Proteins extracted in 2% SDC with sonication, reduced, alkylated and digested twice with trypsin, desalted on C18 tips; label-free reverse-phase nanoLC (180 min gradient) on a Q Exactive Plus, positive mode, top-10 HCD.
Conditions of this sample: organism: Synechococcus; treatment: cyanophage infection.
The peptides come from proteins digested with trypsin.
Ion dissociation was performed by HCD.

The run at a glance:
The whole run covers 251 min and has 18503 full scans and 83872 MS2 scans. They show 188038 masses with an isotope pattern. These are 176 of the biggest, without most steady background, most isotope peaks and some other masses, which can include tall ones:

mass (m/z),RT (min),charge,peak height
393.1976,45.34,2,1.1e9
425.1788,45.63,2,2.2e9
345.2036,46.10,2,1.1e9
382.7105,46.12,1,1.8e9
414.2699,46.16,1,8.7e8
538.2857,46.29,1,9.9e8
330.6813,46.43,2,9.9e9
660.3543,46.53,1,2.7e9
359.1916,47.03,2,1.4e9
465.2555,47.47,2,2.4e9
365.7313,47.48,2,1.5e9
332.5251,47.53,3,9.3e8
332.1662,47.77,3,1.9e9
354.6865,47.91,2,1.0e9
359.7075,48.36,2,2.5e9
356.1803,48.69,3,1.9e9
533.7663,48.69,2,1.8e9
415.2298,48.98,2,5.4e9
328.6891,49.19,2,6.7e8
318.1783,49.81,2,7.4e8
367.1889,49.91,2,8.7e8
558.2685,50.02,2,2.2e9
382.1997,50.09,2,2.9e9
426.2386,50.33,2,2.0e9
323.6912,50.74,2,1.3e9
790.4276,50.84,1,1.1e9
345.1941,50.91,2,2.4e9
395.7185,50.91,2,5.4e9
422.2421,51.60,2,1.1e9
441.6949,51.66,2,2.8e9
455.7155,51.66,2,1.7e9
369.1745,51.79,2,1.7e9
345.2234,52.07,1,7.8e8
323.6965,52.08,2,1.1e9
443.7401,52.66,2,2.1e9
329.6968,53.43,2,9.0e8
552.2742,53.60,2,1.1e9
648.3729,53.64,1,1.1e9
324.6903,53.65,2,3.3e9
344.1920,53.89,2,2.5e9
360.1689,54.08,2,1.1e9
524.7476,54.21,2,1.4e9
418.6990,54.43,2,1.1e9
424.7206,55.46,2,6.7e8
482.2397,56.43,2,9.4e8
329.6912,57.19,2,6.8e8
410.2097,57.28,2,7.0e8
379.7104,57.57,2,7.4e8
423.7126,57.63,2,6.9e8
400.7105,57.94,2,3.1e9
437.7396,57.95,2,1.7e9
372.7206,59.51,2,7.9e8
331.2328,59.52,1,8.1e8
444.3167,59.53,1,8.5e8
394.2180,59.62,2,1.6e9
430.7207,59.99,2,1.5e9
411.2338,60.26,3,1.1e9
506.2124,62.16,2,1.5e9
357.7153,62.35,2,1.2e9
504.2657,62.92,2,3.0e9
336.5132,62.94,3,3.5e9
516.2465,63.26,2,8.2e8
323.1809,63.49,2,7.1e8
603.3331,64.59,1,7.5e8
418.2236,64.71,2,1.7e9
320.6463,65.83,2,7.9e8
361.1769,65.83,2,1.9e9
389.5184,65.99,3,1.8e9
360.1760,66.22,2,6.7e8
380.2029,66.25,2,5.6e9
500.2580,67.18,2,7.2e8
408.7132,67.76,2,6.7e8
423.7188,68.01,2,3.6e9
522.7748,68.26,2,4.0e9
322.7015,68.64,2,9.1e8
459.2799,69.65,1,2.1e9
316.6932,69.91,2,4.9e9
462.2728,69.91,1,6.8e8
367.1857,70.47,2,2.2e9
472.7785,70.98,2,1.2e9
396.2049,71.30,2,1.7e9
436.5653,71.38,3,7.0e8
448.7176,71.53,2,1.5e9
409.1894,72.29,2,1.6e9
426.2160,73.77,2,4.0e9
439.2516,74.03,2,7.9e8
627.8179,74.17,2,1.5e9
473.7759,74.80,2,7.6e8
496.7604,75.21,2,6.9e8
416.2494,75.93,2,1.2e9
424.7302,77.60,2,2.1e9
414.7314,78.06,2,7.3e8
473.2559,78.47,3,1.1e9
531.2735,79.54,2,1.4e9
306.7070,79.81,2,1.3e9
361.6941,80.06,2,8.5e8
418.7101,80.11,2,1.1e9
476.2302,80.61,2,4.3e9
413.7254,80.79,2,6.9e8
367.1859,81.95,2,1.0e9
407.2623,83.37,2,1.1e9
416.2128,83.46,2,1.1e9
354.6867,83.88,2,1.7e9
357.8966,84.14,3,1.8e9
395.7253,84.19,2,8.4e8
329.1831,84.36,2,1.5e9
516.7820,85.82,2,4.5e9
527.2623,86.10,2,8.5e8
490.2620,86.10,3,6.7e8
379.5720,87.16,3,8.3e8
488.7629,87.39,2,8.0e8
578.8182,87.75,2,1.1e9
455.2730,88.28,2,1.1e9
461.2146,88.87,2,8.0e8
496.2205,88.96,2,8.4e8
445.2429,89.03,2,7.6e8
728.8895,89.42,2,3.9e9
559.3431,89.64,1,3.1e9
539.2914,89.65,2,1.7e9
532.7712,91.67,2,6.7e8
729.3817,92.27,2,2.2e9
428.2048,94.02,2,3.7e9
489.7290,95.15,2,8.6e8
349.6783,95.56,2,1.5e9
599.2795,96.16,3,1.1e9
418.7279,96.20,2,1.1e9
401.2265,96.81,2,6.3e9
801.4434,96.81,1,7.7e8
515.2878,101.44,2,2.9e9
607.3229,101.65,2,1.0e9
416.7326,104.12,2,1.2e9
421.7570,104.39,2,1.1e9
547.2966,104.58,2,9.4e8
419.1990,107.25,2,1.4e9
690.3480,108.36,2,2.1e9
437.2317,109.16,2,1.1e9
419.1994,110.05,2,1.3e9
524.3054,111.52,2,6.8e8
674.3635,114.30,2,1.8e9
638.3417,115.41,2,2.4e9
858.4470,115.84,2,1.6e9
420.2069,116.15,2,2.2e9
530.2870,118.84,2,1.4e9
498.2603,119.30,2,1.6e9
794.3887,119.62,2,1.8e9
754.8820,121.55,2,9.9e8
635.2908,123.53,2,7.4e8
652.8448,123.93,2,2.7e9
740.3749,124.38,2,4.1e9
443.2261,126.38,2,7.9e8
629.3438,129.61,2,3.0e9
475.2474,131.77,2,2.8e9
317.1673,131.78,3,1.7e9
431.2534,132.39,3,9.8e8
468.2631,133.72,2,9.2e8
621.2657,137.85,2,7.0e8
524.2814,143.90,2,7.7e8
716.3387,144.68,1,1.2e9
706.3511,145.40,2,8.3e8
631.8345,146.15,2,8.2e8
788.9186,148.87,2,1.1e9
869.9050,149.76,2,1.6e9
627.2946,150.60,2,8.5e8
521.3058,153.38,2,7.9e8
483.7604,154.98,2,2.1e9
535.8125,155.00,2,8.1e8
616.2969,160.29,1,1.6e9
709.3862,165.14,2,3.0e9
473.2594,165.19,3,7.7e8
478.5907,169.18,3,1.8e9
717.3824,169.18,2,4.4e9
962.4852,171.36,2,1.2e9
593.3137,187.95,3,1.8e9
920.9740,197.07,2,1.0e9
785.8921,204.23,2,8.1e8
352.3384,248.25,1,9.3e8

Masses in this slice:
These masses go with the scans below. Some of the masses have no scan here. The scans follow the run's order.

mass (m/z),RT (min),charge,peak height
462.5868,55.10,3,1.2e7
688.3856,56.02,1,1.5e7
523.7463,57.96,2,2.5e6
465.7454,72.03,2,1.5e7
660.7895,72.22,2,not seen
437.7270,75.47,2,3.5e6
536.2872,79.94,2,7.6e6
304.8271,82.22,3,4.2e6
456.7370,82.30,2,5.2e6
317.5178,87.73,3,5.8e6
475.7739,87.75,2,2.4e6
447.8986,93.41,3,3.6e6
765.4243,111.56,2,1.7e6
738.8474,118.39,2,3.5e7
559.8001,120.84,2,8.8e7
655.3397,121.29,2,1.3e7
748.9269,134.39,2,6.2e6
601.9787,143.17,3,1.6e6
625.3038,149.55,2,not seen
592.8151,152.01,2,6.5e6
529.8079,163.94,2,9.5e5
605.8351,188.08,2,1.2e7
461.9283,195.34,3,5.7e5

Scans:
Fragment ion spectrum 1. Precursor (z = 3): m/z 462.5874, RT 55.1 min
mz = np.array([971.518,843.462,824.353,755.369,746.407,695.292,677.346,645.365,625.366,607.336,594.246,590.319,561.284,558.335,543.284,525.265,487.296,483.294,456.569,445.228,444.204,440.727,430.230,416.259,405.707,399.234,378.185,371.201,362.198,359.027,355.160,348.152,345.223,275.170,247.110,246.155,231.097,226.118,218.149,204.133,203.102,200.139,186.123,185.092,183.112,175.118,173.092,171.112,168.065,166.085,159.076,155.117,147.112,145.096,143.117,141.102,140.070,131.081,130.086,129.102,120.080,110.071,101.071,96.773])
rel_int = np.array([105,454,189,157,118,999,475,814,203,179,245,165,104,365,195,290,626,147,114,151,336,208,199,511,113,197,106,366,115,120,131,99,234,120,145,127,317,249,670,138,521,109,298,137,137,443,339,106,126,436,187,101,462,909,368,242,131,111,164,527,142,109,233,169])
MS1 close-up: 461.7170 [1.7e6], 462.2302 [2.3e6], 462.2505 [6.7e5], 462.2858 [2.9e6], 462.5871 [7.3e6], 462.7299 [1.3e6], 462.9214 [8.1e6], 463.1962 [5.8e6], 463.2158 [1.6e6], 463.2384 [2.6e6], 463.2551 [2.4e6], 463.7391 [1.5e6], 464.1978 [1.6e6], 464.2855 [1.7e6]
What it could be: {"TAGK(cam)QPTSAAAVAR": "55%", "(cam)-TAGKQPTSAAAVAR": "15%", "something unlisted": "30%"}
What each peak is for the leading candidate:
145.096  a2
645.365  y7
487.296  y5
416.259  y4
843.462  y9
175.118  y1
371.201  b7 2+
558.335  y6
173.092  b2
345.223  y3
101.071  immonium Q
399.234  y4-NH3
543.284  b5
607.336  y12 2+
246.155  y2
746.407  y8
405.707  b8-H2O 2+
971.518  y10

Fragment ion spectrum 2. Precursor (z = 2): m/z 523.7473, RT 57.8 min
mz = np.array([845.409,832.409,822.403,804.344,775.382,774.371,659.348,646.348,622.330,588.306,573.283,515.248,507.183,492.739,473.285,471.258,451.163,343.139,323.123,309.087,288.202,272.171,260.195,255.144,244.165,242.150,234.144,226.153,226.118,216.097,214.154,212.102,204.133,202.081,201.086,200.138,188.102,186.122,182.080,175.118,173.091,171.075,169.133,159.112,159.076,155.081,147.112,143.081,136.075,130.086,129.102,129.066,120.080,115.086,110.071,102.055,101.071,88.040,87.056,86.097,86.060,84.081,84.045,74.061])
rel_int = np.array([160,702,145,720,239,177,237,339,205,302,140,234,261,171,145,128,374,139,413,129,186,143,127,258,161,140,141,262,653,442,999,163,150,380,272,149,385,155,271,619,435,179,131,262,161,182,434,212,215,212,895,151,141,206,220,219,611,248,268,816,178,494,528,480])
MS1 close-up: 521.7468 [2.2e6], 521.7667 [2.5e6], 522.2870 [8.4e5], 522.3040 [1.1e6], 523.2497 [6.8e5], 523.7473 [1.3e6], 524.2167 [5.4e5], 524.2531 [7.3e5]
What it could be: {"SNADAN(deam)GLGAR": "85%", "something unlisted": "15%"}
What each peak is:
86.097  immonium L/I
175.118  y1
202.081  b2
588.306  y6
87.056  immonium N
88.040  immonium D
659.348  y7
774.371  y8
845.409  y9
473.285  y5

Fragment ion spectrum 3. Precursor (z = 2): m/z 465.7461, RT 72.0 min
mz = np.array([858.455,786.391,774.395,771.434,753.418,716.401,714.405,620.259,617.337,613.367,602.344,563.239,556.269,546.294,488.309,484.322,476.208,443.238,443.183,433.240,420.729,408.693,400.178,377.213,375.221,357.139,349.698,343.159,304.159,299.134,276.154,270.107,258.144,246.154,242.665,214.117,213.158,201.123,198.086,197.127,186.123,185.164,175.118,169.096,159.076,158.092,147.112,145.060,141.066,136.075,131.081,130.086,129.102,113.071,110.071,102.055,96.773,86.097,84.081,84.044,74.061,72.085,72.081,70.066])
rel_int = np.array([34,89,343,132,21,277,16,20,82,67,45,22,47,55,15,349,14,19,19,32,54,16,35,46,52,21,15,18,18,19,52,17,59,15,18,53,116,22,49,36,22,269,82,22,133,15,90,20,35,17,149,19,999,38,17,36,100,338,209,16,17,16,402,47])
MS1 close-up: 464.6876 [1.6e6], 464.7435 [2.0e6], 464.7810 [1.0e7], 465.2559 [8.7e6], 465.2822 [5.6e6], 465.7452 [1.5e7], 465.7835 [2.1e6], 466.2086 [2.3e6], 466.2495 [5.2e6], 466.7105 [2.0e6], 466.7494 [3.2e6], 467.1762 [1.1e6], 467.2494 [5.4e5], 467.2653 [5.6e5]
What it could be: {"(cam)-VGDNLVEK": "90%"}
What each peak is:
129.102  a1
72.081  immonium V
774.395  y7
86.097  immonium L/I
185.164  LV-CO internal
84.081  immonium K-NH3
213.158  LV internal
147.112  y1
258.144  y2-H2O
214.117  b2
276.154  y2
375.221  y3
556.269  b5
602.344  y5
102.055  immonium E
400.178  GDNL internal
186.123  a2
130.086  y1-NH3
443.183  b4
343.159  DNL internal
84.044  immonium E-H2O
488.309  y4

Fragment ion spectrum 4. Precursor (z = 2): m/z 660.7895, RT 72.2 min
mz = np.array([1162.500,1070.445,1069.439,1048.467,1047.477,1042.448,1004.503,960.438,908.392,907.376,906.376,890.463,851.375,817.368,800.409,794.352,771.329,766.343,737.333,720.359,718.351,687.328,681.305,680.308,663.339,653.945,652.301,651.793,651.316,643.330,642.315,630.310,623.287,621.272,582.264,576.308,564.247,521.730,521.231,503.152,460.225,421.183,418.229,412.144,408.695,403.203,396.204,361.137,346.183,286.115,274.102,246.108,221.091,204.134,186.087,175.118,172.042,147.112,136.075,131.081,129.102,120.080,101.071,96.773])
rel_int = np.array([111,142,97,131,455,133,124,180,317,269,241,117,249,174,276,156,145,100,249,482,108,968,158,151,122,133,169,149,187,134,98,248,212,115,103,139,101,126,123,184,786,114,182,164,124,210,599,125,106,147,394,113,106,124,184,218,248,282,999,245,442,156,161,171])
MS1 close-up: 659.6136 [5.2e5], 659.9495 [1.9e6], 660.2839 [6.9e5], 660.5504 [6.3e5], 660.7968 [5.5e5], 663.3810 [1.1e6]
What it could be: {"(cam)-TDSC(cam)IGPDAEAK": "80%", "something unlisted": "20%"}
What each peak is:
687.328  y7
1047.477  y10
129.102  y1-H2O
274.102  b2
147.112  y1
800.409  y8
630.310  y6
131.081  a1
503.152  b4-H2O
418.229  y4
960.438  y9
651.793  prec-H2O 2+
361.137  b3
246.108  a2
1162.500  y11

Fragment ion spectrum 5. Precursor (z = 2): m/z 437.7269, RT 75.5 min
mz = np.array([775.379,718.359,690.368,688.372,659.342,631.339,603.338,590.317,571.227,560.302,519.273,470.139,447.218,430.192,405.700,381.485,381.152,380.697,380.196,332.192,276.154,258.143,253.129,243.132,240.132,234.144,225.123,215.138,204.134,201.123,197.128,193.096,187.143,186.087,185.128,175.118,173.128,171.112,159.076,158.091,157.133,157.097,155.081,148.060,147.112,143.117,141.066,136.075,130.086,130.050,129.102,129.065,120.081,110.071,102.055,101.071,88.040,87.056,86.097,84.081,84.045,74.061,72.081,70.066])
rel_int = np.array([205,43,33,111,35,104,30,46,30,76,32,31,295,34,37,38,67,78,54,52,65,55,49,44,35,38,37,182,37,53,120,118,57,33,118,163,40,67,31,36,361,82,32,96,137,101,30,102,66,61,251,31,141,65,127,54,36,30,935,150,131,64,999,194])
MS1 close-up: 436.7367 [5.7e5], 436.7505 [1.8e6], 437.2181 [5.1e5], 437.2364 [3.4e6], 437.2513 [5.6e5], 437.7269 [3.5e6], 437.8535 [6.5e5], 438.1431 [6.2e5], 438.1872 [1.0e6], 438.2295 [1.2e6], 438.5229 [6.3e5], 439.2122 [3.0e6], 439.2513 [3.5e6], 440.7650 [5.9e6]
Relative to scan 3, this peptide measures about 56.04 Da lighter. The peaks in common include scan 3's y1 and y2. Shifted by that mass: scan 3's y7 to 718.359 (y6 here).
What it could be: {"VGDN(deam)LVEK": "75%", "something unlisted": "25%"}
What each peak is:
72.081  immonium V
86.097  immonium L/I
129.102  a2
775.379  y7
84.081  immonium K-NH3
147.112  y1
84.045  immonium E-H2O
102.055  immonium E
157.097  b2
130.086  y1-NH3
276.154  y2
258.143  y2-H2O
718.359  y6
88.040  immonium D
603.338  y5

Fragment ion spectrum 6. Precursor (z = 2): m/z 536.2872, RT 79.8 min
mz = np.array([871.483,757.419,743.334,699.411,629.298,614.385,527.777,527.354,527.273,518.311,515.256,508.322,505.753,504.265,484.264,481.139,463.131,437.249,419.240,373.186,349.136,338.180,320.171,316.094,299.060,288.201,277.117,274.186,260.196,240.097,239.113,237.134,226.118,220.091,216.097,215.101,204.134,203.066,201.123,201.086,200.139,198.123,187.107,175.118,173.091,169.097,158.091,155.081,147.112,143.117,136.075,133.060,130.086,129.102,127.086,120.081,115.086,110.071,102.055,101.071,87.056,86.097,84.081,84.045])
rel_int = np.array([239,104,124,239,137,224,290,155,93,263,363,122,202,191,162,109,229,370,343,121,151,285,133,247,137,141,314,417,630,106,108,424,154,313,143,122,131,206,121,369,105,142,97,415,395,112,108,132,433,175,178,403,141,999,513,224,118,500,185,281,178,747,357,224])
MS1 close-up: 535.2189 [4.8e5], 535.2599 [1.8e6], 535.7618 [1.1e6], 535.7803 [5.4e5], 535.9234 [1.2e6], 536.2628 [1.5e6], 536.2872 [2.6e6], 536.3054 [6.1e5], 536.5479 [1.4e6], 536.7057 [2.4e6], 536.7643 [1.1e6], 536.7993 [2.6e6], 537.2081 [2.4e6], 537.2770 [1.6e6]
What it could be: {"AEEQSPGIIK": "98%"}
What each peak is:
129.102  y1-H2O
86.097  immonium L/I
260.196  y2
147.112  y1
173.091  a2
201.086  b2
84.081  immonium K-NH3
527.777  prec-NH3 2+
101.071  immonium Q
871.483  y8
84.045  immonium E-H2O
614.385  y6
102.055  immonium E
527.354  y5
130.086  y1-NH3

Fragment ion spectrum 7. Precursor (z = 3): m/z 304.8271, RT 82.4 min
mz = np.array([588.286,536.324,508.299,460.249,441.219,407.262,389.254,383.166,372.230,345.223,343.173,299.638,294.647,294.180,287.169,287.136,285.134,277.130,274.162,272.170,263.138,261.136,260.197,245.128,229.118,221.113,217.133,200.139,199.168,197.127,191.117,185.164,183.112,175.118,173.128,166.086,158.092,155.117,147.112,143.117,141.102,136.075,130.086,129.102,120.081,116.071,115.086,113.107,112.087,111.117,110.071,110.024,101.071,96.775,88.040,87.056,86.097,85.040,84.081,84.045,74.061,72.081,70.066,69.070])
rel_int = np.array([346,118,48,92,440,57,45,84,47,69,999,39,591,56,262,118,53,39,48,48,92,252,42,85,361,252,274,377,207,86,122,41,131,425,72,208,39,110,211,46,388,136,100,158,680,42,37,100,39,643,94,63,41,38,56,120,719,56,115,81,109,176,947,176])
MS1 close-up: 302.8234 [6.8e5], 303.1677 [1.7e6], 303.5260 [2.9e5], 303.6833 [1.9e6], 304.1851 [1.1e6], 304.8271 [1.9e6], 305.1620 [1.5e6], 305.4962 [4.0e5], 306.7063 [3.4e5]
What it could be: {"NLPFHER": "98%"}
What each peak is:
343.173  y5 2+
70.066  immonium P
86.097  immonium L/I
120.081  immonium F
294.647  y4 2+
441.219  y3
175.118  y1
200.139  a2
229.118  y5 3+
588.286  y4
217.133  PF-CO internal
221.113  y3 2+
87.056  a1
287.136  y2-NH3
110.071  immonium H
245.128  PF internal
84.045  immonium E-H2O
285.134  FH internal
112.087  immonium R-NH3
158.092  y1-NH3

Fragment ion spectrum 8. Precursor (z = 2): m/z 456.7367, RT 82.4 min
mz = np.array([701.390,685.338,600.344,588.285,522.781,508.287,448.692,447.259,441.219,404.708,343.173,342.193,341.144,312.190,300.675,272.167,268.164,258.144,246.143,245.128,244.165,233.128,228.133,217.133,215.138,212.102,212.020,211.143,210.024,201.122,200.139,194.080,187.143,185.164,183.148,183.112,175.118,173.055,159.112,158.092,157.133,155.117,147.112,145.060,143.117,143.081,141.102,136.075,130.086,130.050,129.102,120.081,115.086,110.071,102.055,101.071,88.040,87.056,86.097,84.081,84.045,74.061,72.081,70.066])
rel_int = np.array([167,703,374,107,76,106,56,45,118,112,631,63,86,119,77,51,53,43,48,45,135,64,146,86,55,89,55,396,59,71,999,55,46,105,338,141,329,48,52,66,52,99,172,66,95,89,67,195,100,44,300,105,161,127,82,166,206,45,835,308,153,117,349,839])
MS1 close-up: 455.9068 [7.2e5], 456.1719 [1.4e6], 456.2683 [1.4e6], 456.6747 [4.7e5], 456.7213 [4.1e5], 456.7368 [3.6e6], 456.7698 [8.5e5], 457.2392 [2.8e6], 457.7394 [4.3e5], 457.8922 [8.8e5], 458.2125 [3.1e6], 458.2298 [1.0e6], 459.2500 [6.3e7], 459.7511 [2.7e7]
The same neutral mass as scan 7, at another charge and at about the same time. The peaks in common include that scan's y1, y3, y4 and y5 2+.
What it could be: {"NLPFHER": "90%"}
What each peak is:
200.139  a2
70.066  immonium P
86.097  immonium L/I
685.338  y5
343.173  y5 2+
211.143  LP internal
183.148  LP-CO internal
175.118  y1
84.045  immonium E-H2O
228.133  b2
110.071  immonium H
441.219  y3
588.285  y4
120.081  immonium F
217.133  PF-CO internal
102.055  immonium E
158.092  y1-NH3
87.056  a1
245.128  PF internal

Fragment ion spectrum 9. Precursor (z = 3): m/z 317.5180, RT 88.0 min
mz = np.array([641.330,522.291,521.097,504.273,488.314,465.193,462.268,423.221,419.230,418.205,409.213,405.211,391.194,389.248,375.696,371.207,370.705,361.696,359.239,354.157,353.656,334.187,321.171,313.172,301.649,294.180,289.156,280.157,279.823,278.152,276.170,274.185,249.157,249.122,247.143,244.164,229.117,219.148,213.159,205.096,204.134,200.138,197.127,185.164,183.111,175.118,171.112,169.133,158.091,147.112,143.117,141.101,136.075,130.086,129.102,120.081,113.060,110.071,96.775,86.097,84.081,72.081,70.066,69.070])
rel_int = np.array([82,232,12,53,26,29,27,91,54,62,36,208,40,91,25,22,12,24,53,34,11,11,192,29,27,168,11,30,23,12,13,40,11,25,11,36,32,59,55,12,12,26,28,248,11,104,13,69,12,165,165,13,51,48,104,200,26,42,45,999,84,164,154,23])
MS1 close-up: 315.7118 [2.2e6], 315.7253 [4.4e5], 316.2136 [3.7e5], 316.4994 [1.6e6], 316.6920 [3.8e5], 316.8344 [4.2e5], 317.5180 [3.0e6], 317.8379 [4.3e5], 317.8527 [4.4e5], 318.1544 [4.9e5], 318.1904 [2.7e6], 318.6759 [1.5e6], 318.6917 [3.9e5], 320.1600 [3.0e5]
What it could be: {"LPVHLSER": "99%"}
What each peak is:
86.097  immonium L/I
321.171  y5 2+
72.081  immonium V
70.066  immonium P
175.118  y1
641.330  y5
169.133  PV-CO internal
419.230  y7 2+
504.273  y4
110.071  immonium H
391.194  y3
197.127  PV internal
361.696  y6-H2O 2+
279.823  y7 3+
158.091  y1-NH3
370.705  y6 2+
334.187  PVH internal

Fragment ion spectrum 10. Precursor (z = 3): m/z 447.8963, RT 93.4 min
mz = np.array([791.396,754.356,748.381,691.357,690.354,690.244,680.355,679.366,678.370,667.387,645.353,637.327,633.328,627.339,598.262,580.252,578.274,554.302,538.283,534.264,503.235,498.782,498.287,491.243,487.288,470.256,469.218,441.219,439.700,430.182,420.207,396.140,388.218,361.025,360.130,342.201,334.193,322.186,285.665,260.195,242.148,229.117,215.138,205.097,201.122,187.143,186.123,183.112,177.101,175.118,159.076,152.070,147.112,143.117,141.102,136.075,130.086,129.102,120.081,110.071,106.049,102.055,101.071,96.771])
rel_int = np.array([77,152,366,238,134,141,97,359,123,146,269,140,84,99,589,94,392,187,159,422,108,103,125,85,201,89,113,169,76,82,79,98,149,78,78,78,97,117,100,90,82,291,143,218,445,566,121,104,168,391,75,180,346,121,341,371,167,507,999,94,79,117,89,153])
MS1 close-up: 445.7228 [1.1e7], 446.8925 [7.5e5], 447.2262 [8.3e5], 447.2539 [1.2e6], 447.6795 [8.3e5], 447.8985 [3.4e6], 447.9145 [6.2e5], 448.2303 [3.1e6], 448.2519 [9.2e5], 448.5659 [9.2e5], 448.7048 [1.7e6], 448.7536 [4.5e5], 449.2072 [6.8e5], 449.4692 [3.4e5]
What it could be: {"K(cam)TTVTGVEM(ox)FR": "45%", "(cam)-KTTVTGVEM(ox)FR": "30%", "something unlisted": "25%"}
What each peak is for the leading candidate:
120.081  immonium F
598.262  y4
534.264  y4-CH4SO
175.118  y1
645.353  b6
487.288  b4
754.356  y6
388.218  b3
690.354  y6-CH4SO
102.055  immonium E
322.186  y2
469.218  y3
285.665  b5-H2O 2+
627.339  b6-H2O
580.252  y4-H2O
470.256  b4-NH3
791.396  y7-CH4SO

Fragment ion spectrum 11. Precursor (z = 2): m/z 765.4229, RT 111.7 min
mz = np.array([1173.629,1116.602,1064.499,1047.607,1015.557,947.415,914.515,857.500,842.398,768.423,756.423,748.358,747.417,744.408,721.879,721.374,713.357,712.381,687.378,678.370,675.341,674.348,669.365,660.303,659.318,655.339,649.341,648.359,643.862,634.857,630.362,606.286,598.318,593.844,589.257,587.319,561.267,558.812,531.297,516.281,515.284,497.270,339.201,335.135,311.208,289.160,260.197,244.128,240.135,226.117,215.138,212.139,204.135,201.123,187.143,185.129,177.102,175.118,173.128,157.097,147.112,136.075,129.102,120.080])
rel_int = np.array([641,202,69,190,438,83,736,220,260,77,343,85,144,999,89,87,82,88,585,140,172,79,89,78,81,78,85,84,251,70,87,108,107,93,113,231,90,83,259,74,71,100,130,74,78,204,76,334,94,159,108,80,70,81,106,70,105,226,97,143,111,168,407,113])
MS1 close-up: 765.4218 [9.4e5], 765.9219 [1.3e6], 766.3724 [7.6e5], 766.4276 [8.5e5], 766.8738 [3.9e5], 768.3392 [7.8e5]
What it could be: {"GVSLGTTGIGGVGK(cam)GGR": "70%", "something unlisted": "30%"}
What each peak is:
744.408  y8
914.515  y10
1173.629  y13
687.378  y7
1015.557  y11
129.102  a2
756.423  prec-H2O 2+
244.128  b3
531.297  y5
643.862  y14 2+
587.319  y13 2+
175.118  y1
857.500  y9
289.160  y3
1116.602  y12
226.117  b3-H2O
157.097  b2
678.370  b16 2+
339.201  b4-H2O
598.318  b7-H2O
497.270  b6-H2O
173.128  SL-CO internal
669.365  b16-H2O 2+
630.362  y6
558.812  y12 2+
201.123  SL internal
655.339  b8-H2O
768.423  b9-H2O
515.284  b6
634.857  y14-H2O 2+

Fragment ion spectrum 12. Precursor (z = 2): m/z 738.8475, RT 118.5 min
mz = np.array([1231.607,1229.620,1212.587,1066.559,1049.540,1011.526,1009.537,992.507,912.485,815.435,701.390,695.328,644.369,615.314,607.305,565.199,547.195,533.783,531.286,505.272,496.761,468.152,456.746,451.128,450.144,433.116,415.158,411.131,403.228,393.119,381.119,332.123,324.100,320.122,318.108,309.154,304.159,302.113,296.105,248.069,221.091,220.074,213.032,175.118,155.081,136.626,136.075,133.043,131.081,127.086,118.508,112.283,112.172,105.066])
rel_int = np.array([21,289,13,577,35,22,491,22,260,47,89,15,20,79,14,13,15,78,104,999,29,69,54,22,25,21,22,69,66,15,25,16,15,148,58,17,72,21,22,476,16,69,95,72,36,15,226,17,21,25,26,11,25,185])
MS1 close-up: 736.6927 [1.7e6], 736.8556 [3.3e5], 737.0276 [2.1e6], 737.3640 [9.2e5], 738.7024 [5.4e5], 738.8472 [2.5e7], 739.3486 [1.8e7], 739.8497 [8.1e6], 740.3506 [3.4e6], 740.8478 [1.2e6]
What it could be: {"SC(cam)YGPPNGIQVER": "99%"}
What each peak is:
505.272  y9 2+
1066.559  y10
1009.537  y9
248.069  b2
1229.620  y11
912.485  y8
136.075  immonium Y
531.286  y4
701.390  y6
615.314  y11 2+
533.783  y10 2+
175.118  y1
304.159  y2
468.152  b4
411.131  b3
220.074  a2
403.228  y3
456.746  y8 2+
815.435  y7
155.081  GP internal
1049.540  y10-NH3
496.761  y9-NH3 2+
450.144  b4-H2O
127.086  GP-CO internal
381.119  C(cam)YG internal
992.507  y9-NH3
296.105  C(cam)Y-CO internal
644.369  y5
309.154  PPN internal
133.043  immonium C(cam)
221.091  YG internal
324.100  C(cam)Y internal
547.195  b5-H2O
695.328  y12 2+
393.119  b3-H2O
565.199  b5
1212.587  y11-NH3

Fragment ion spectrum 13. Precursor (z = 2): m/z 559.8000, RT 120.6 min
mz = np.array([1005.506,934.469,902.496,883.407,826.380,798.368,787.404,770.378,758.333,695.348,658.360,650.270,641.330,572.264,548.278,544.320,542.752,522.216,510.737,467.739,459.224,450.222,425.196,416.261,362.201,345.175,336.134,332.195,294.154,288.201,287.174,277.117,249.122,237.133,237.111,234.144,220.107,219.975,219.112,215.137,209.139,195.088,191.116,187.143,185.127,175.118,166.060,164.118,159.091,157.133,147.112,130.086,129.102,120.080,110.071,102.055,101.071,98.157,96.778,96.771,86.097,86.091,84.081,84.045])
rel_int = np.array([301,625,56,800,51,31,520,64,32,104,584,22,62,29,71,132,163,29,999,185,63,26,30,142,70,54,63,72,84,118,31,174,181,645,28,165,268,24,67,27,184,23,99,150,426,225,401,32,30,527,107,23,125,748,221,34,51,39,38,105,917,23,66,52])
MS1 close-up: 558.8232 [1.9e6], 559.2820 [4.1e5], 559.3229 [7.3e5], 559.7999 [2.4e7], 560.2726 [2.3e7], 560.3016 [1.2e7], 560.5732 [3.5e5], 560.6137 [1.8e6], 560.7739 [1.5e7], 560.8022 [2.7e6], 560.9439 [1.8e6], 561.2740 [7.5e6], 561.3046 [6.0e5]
What it could be: {"LAFENQQLR": "99%"}
What each peak is:
86.097  immonium L/I
120.080  immonium F
934.469  y7
658.360  y5
157.133  a2
787.404  y6
185.127  b2
1005.506  y8
175.118  y1
467.739  y7 2+
249.122  FE-CO internal
277.117  FE internal
416.261  y3
544.320  y4
288.201  y2
191.116  AF-CO internal
332.195  b3
219.112  AF internal
770.378  y6-NH3
459.224  y7-NH3 2+
641.330  y5-NH3
84.045  immonium E-H2O
101.071  immonium Q
102.055  immonium E
Likely also present: VHGMFWQSK, charge 2, m/z 560.27; its peaks: y1 147.112, y2 234.144, b2 237.133, b3 294.154, y3 362.201, b4 425.196, y4 548.278, b5 572.264, y5 695.348, y7 883.407

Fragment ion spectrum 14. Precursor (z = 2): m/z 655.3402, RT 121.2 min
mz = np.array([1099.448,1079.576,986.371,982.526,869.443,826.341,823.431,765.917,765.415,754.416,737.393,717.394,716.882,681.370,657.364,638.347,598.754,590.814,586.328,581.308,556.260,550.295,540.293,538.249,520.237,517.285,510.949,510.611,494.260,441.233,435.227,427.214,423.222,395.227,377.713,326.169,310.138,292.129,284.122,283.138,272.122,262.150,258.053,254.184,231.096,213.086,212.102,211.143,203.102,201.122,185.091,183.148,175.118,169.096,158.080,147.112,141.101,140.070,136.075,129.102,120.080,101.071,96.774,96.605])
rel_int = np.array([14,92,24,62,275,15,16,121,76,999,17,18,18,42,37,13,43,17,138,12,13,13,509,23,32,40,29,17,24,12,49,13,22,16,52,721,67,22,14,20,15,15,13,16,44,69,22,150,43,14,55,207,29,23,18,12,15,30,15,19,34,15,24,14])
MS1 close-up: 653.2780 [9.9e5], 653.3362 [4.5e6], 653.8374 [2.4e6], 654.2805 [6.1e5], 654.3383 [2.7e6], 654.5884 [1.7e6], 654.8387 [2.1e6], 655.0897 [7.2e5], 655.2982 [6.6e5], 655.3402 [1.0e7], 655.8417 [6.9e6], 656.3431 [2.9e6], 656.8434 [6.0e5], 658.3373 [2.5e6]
What it could be: {"ETPLDPAPNLSR": "99%"}
What each peak is:
754.416  y7
326.169  PLD internal
540.293  y10 2+
869.443  y8
183.148  PL-CO internal
211.143  PL internal
586.328  y5
1079.576  y10
213.086  b2-H2O
310.138  b3-H2O
982.526  y9
377.713  y7 2+
435.227  y8 2+
231.096  b2
203.102  a2
657.364  y6
175.118  y1
494.260  PLDPA internal
169.096  PA internal
538.249  b5-H2O
212.102  PN internal
423.222  b4-H2O
283.138  APN internal
590.814  y11 2+
737.393  y7-NH3
262.150  y2
141.101  PA-CO internal
284.122  DPA internal
201.122  LS internal
427.214  TPLD internal
556.260  b5
441.233  b4

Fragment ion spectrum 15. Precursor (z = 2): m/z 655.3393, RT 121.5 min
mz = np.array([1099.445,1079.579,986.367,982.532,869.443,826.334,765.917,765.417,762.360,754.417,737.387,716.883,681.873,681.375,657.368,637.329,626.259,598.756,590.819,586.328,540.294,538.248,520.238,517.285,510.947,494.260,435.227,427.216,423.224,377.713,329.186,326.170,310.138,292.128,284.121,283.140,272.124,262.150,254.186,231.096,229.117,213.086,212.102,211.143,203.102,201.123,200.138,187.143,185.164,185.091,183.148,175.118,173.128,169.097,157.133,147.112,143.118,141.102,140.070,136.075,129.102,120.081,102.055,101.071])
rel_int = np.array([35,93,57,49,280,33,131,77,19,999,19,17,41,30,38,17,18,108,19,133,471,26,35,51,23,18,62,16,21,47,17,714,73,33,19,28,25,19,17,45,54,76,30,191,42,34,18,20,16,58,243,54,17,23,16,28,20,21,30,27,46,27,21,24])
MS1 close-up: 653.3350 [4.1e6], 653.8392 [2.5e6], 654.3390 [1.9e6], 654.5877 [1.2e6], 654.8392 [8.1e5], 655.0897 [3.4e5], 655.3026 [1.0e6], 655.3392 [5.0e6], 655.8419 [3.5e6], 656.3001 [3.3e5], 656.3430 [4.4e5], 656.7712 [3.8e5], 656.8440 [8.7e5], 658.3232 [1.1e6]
Same precursor as scan 14 and at about the same time. The peaks in common include that scan's y7, y7 2+, y8, y8 2+, y9, y10, y10 2+ and y11 2+.
What it could be: {"ETPLDPAPNLSR": "99%"}
What each peak is:
754.417  y7
326.170  PLD internal
540.294  y10 2+
869.443  y8
183.148  PL-CO internal
211.143  PL internal
586.328  y5
1079.579  y10
213.086  b2-H2O
310.138  b3-H2O
435.227  y8 2+
229.117  LD internal
175.118  y1
982.532  y9
377.713  y7 2+
231.096  b2
203.102  a2
657.368  y6
201.123  LS internal
212.102  PN internal
283.140  APN internal
538.248  b5-H2O
169.097  PA internal
423.224  b4-H2O
102.055  a1
141.102  PA-CO internal
284.121  DPA internal
737.387  y7-NH3
262.150  y2
590.819  y11 2+
494.260  PLDPA internal
329.186  y6 2+
173.128  LS-CO internal
427.216  TPLD internal

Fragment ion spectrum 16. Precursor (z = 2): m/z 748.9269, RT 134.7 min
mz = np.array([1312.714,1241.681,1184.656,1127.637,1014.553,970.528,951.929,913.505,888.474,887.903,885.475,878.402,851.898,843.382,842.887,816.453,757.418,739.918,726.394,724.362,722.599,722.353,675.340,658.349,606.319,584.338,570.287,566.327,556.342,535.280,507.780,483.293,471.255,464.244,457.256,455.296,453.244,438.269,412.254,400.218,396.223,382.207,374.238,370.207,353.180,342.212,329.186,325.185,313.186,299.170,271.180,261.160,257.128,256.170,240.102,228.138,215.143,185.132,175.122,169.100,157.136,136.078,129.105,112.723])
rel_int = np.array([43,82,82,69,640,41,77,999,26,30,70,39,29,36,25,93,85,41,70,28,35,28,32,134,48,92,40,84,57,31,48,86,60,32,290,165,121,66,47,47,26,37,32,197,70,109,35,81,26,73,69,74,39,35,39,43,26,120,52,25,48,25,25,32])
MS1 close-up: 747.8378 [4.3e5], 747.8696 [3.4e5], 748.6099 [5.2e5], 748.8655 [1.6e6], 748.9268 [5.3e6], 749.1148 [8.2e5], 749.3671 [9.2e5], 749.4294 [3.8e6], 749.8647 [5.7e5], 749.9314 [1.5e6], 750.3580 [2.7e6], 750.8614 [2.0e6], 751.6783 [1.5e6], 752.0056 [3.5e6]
What it could be: {"LAAGGITPPIAATTSR": "99%"}
What each peak is:
913.505  y9
1014.553  y10
457.256  y9 2+
370.207  b5
455.296  a6
342.212  a5
816.453  y8
584.338  b7
483.293  b6
566.327  b7-H2O
1184.656  y12
1241.681  y13
299.170  AGGI internal
1127.637  y11
556.342  a7
606.319  y6
507.780  y10 2+
400.218  y8-NH3 2+
1312.714  y14
739.918  prec-H2O 2+
464.244  y4
535.280  y5
313.186  b4

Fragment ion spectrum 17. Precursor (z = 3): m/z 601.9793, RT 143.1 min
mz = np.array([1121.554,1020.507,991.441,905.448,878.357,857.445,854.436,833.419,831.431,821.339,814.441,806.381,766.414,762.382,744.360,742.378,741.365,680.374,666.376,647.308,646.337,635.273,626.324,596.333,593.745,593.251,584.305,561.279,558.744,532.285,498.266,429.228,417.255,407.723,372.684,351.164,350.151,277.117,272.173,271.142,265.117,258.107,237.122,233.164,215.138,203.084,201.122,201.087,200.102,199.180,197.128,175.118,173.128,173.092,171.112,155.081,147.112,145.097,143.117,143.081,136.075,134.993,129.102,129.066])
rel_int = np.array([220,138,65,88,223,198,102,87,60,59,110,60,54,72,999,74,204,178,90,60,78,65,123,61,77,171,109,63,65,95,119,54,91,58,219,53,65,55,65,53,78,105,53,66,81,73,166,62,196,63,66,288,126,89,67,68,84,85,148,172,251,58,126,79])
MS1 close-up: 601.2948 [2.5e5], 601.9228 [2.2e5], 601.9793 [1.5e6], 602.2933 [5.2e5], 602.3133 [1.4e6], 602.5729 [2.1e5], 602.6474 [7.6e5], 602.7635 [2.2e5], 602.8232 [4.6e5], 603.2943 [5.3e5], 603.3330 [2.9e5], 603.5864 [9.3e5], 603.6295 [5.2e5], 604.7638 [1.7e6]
What it could be: {"AAGAELGITYLPDDK(cam)GR": "70%", "something unlisted": "30%"}
What each peak is:
744.360  y6
175.118  y1
136.075  immonium Y
1121.554  y9
372.684  y6 2+
857.445  y7
200.102  b3
143.081  b2
143.117  LG-CO internal
1020.507  y8
258.107  GAE internal
532.285  y4
417.255  y3
173.092  AE-CO internal
215.138  IT internal
129.066  AG internal
265.117  TY internal
646.337  y11 2+
171.112  LG internal
197.128  IT-H2O internal
561.279  y9 2+
201.087  AE internal
647.308  y5
831.431  y15 2+
766.414  b9-H2O
429.228  y7 2+
271.142  b4
237.122  TY-CO internal

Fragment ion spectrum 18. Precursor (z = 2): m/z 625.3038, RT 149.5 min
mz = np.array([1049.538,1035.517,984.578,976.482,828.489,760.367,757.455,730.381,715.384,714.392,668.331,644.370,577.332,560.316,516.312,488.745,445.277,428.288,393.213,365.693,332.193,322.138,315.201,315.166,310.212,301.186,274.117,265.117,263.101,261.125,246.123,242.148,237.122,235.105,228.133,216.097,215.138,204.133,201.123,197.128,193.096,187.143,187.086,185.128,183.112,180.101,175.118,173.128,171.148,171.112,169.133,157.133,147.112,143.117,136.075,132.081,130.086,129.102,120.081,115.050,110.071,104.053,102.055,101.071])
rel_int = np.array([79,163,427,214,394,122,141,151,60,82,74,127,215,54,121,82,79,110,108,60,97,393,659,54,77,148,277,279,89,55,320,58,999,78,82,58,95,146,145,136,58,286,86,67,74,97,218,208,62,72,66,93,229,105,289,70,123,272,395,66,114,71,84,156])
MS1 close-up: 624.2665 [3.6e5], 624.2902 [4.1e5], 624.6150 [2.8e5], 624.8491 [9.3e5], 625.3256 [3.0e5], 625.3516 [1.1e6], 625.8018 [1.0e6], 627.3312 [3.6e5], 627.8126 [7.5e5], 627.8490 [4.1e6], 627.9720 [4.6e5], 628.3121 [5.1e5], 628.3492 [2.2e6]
What it could be: {"SWFDHPGYIK": "90%"}
What each peak is:
120.081  immonium F
246.123  a2
136.075  immonium Y
274.117  b2
129.102  y1-H2O
147.112  y1
577.332  y5
976.482  y8
130.086  y1-NH3
110.071  immonium H
488.745  y8 2+
714.392  y6

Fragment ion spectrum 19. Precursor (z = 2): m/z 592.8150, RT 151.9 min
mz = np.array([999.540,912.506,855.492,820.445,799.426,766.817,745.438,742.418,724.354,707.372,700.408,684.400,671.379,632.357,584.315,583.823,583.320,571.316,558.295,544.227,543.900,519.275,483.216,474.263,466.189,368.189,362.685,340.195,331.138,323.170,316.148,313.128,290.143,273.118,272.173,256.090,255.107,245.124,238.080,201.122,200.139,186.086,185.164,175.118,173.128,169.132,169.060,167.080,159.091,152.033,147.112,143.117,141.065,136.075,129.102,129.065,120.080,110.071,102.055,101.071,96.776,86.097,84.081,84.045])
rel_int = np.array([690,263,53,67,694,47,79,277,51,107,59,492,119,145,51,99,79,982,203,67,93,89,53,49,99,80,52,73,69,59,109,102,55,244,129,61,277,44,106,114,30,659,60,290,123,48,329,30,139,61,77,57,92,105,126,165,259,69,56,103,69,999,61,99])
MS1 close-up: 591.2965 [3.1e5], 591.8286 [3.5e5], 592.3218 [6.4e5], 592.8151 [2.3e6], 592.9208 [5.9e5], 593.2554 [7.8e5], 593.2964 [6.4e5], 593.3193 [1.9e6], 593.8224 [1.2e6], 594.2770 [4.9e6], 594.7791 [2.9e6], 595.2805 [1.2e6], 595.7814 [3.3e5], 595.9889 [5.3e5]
What it could be: {"GQSLDLPALDR": "99%"}
What each peak is:
86.097  immonium L/I
571.316  y5
799.426  y7
999.540  y9
186.086  b2
684.400  y6
169.060  b2-NH3
175.118  y1
255.107  b3-H2O
912.506  y8
273.118  b3
173.128  SL-CO internal
201.122  SL internal
316.148  SLD internal
101.071  immonium Q
84.045  immonium Q-NH3
368.189  b4-H2O
256.090  b3-NH3
290.143  y2
483.216  b5-H2O
474.263  y4
245.124  a3

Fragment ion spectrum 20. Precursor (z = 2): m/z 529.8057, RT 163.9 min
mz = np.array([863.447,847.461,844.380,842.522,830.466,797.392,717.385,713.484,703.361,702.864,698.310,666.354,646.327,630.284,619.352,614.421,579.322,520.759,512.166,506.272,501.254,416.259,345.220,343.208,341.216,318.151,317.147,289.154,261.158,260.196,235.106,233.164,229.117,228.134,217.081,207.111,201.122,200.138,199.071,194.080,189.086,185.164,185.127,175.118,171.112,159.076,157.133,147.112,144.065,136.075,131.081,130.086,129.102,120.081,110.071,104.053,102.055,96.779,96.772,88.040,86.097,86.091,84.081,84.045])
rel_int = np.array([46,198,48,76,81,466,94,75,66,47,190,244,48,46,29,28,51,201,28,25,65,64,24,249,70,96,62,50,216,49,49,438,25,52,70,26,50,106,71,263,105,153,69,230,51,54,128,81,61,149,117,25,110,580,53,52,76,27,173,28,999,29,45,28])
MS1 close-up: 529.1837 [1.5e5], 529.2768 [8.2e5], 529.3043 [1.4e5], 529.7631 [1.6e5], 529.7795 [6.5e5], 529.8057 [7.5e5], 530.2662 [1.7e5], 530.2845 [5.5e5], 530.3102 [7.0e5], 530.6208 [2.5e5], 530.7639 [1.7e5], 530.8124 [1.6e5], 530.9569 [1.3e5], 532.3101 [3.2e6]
What it could be: {"DTEVQLLLK": "98%"}
What each peak is:
86.097  immonium L/I
129.102  y1-H2O
189.086  a2
147.112  y1
102.055  immonium E
842.522  y7
713.484  y6
199.071  b2-H2O
341.216  VQL internal
217.081  b2
260.196  y2
84.081  immonium K-NH3
614.421  y5
84.045  immonium E-H2O
88.040  a1
130.086  y1-NH3

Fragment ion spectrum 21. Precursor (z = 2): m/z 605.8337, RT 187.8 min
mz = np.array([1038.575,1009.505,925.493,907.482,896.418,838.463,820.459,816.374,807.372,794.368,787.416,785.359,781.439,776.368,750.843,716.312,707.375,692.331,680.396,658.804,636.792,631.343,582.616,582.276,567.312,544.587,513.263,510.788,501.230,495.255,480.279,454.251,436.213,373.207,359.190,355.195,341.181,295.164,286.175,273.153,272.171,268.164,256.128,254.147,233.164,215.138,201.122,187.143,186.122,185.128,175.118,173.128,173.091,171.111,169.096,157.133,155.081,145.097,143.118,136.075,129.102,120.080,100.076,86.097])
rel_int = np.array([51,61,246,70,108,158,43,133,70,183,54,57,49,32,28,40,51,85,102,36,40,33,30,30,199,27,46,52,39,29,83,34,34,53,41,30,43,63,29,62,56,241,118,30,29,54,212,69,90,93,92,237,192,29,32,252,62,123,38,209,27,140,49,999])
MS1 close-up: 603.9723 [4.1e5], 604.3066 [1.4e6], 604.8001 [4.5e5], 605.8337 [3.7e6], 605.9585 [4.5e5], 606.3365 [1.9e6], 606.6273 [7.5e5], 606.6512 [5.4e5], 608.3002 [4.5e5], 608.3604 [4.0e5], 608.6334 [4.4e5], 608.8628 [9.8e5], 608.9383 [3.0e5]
What it could be: {"ATLSGTISK(cam)YL": "90%"}
What each peak is:
86.097  immonium L/I
925.493  y8
268.164  b3-H2O
173.128  LS-CO internal
201.122  LS internal
136.075  immonium Y
567.312  y4
173.091  b2
838.463  y7
145.097  a2
680.396  y5
480.279  y3
907.482  y8-H2O
187.143  TL-CO internal
295.164  y2
155.081  b2-H2O
273.153  SK(cam) internal
215.138  TL internal
373.207  b4
510.788  y9-H2O 2+
1038.575  y9
781.439  y6
513.263  b6-H2O
820.459  y7-H2O
359.190  TLSG internal
454.251  y8-H2O 2+
355.195  b4-H2O
286.175  b3

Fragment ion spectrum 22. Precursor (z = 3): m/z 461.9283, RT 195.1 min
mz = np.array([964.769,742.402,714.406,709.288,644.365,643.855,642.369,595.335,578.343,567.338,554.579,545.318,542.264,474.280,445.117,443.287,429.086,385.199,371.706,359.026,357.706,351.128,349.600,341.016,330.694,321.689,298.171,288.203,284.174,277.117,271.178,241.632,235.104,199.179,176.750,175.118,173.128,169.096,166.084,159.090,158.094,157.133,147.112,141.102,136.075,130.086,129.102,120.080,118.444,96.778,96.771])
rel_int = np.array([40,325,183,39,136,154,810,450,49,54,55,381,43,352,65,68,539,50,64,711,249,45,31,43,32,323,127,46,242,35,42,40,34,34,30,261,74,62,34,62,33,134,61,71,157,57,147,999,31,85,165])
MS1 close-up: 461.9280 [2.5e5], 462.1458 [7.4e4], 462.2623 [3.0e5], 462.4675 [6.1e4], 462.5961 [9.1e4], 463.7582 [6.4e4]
What it could be: {"PMRPLFPAWLR": "99%"}
What each peak is:
120.080  immonium F
642.369  y5
595.335  b5
545.318  y4
474.280  y3
742.402  b6
321.689  y5 2+
175.118  y1
714.406  a6
643.855  y10 2+
298.171  b5 2+
141.102  PA-CO internal
371.706  b6 2+
159.090  immonium W
169.096  PA internal
567.338  a5
385.199  b3
578.343  y9 2+
288.203  y2
271.178  y2-NH3
241.632  b4 2+
158.094  y1-NH3

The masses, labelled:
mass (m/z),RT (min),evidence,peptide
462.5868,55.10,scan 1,TAGK(cam)QPTSAAAVAR (uncertain)
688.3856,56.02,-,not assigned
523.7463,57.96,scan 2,SNADAN(deam)GLGAR
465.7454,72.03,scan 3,(cam)-VGDNLVEK
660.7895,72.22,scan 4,(cam)-TDSC(cam)IGPDAEAK (uncertain)
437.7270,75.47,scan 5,VGDN(deam)LVEK (uncertain)
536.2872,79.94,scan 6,AEEQSPGIIK
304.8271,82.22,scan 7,NLPFHER
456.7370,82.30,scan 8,NLPFHER
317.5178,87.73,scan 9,LPVHLSER
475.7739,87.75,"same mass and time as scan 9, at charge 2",LPVHLSER
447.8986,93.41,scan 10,K(cam)TTVTGVEM(ox)FR (only a guess)
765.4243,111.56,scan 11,GVSLGTTGIGGVGK(cam)GGR (uncertain)
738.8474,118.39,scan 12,SC(cam)YGPPNGIQVER
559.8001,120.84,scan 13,LAFENQQLR
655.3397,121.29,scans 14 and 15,ETPLDPAPNLSR
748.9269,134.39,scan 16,LAAGGITPPIAATTSR
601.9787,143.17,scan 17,AAGAELGITYLPDDK(cam)GR (uncertain)
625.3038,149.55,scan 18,SWFDHPGYIK
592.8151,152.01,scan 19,GQSLDLPALDR
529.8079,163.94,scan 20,DTEVQLLLK
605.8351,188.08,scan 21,ATLSGTISK(cam)YL
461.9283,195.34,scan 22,PMRPLFPAWLR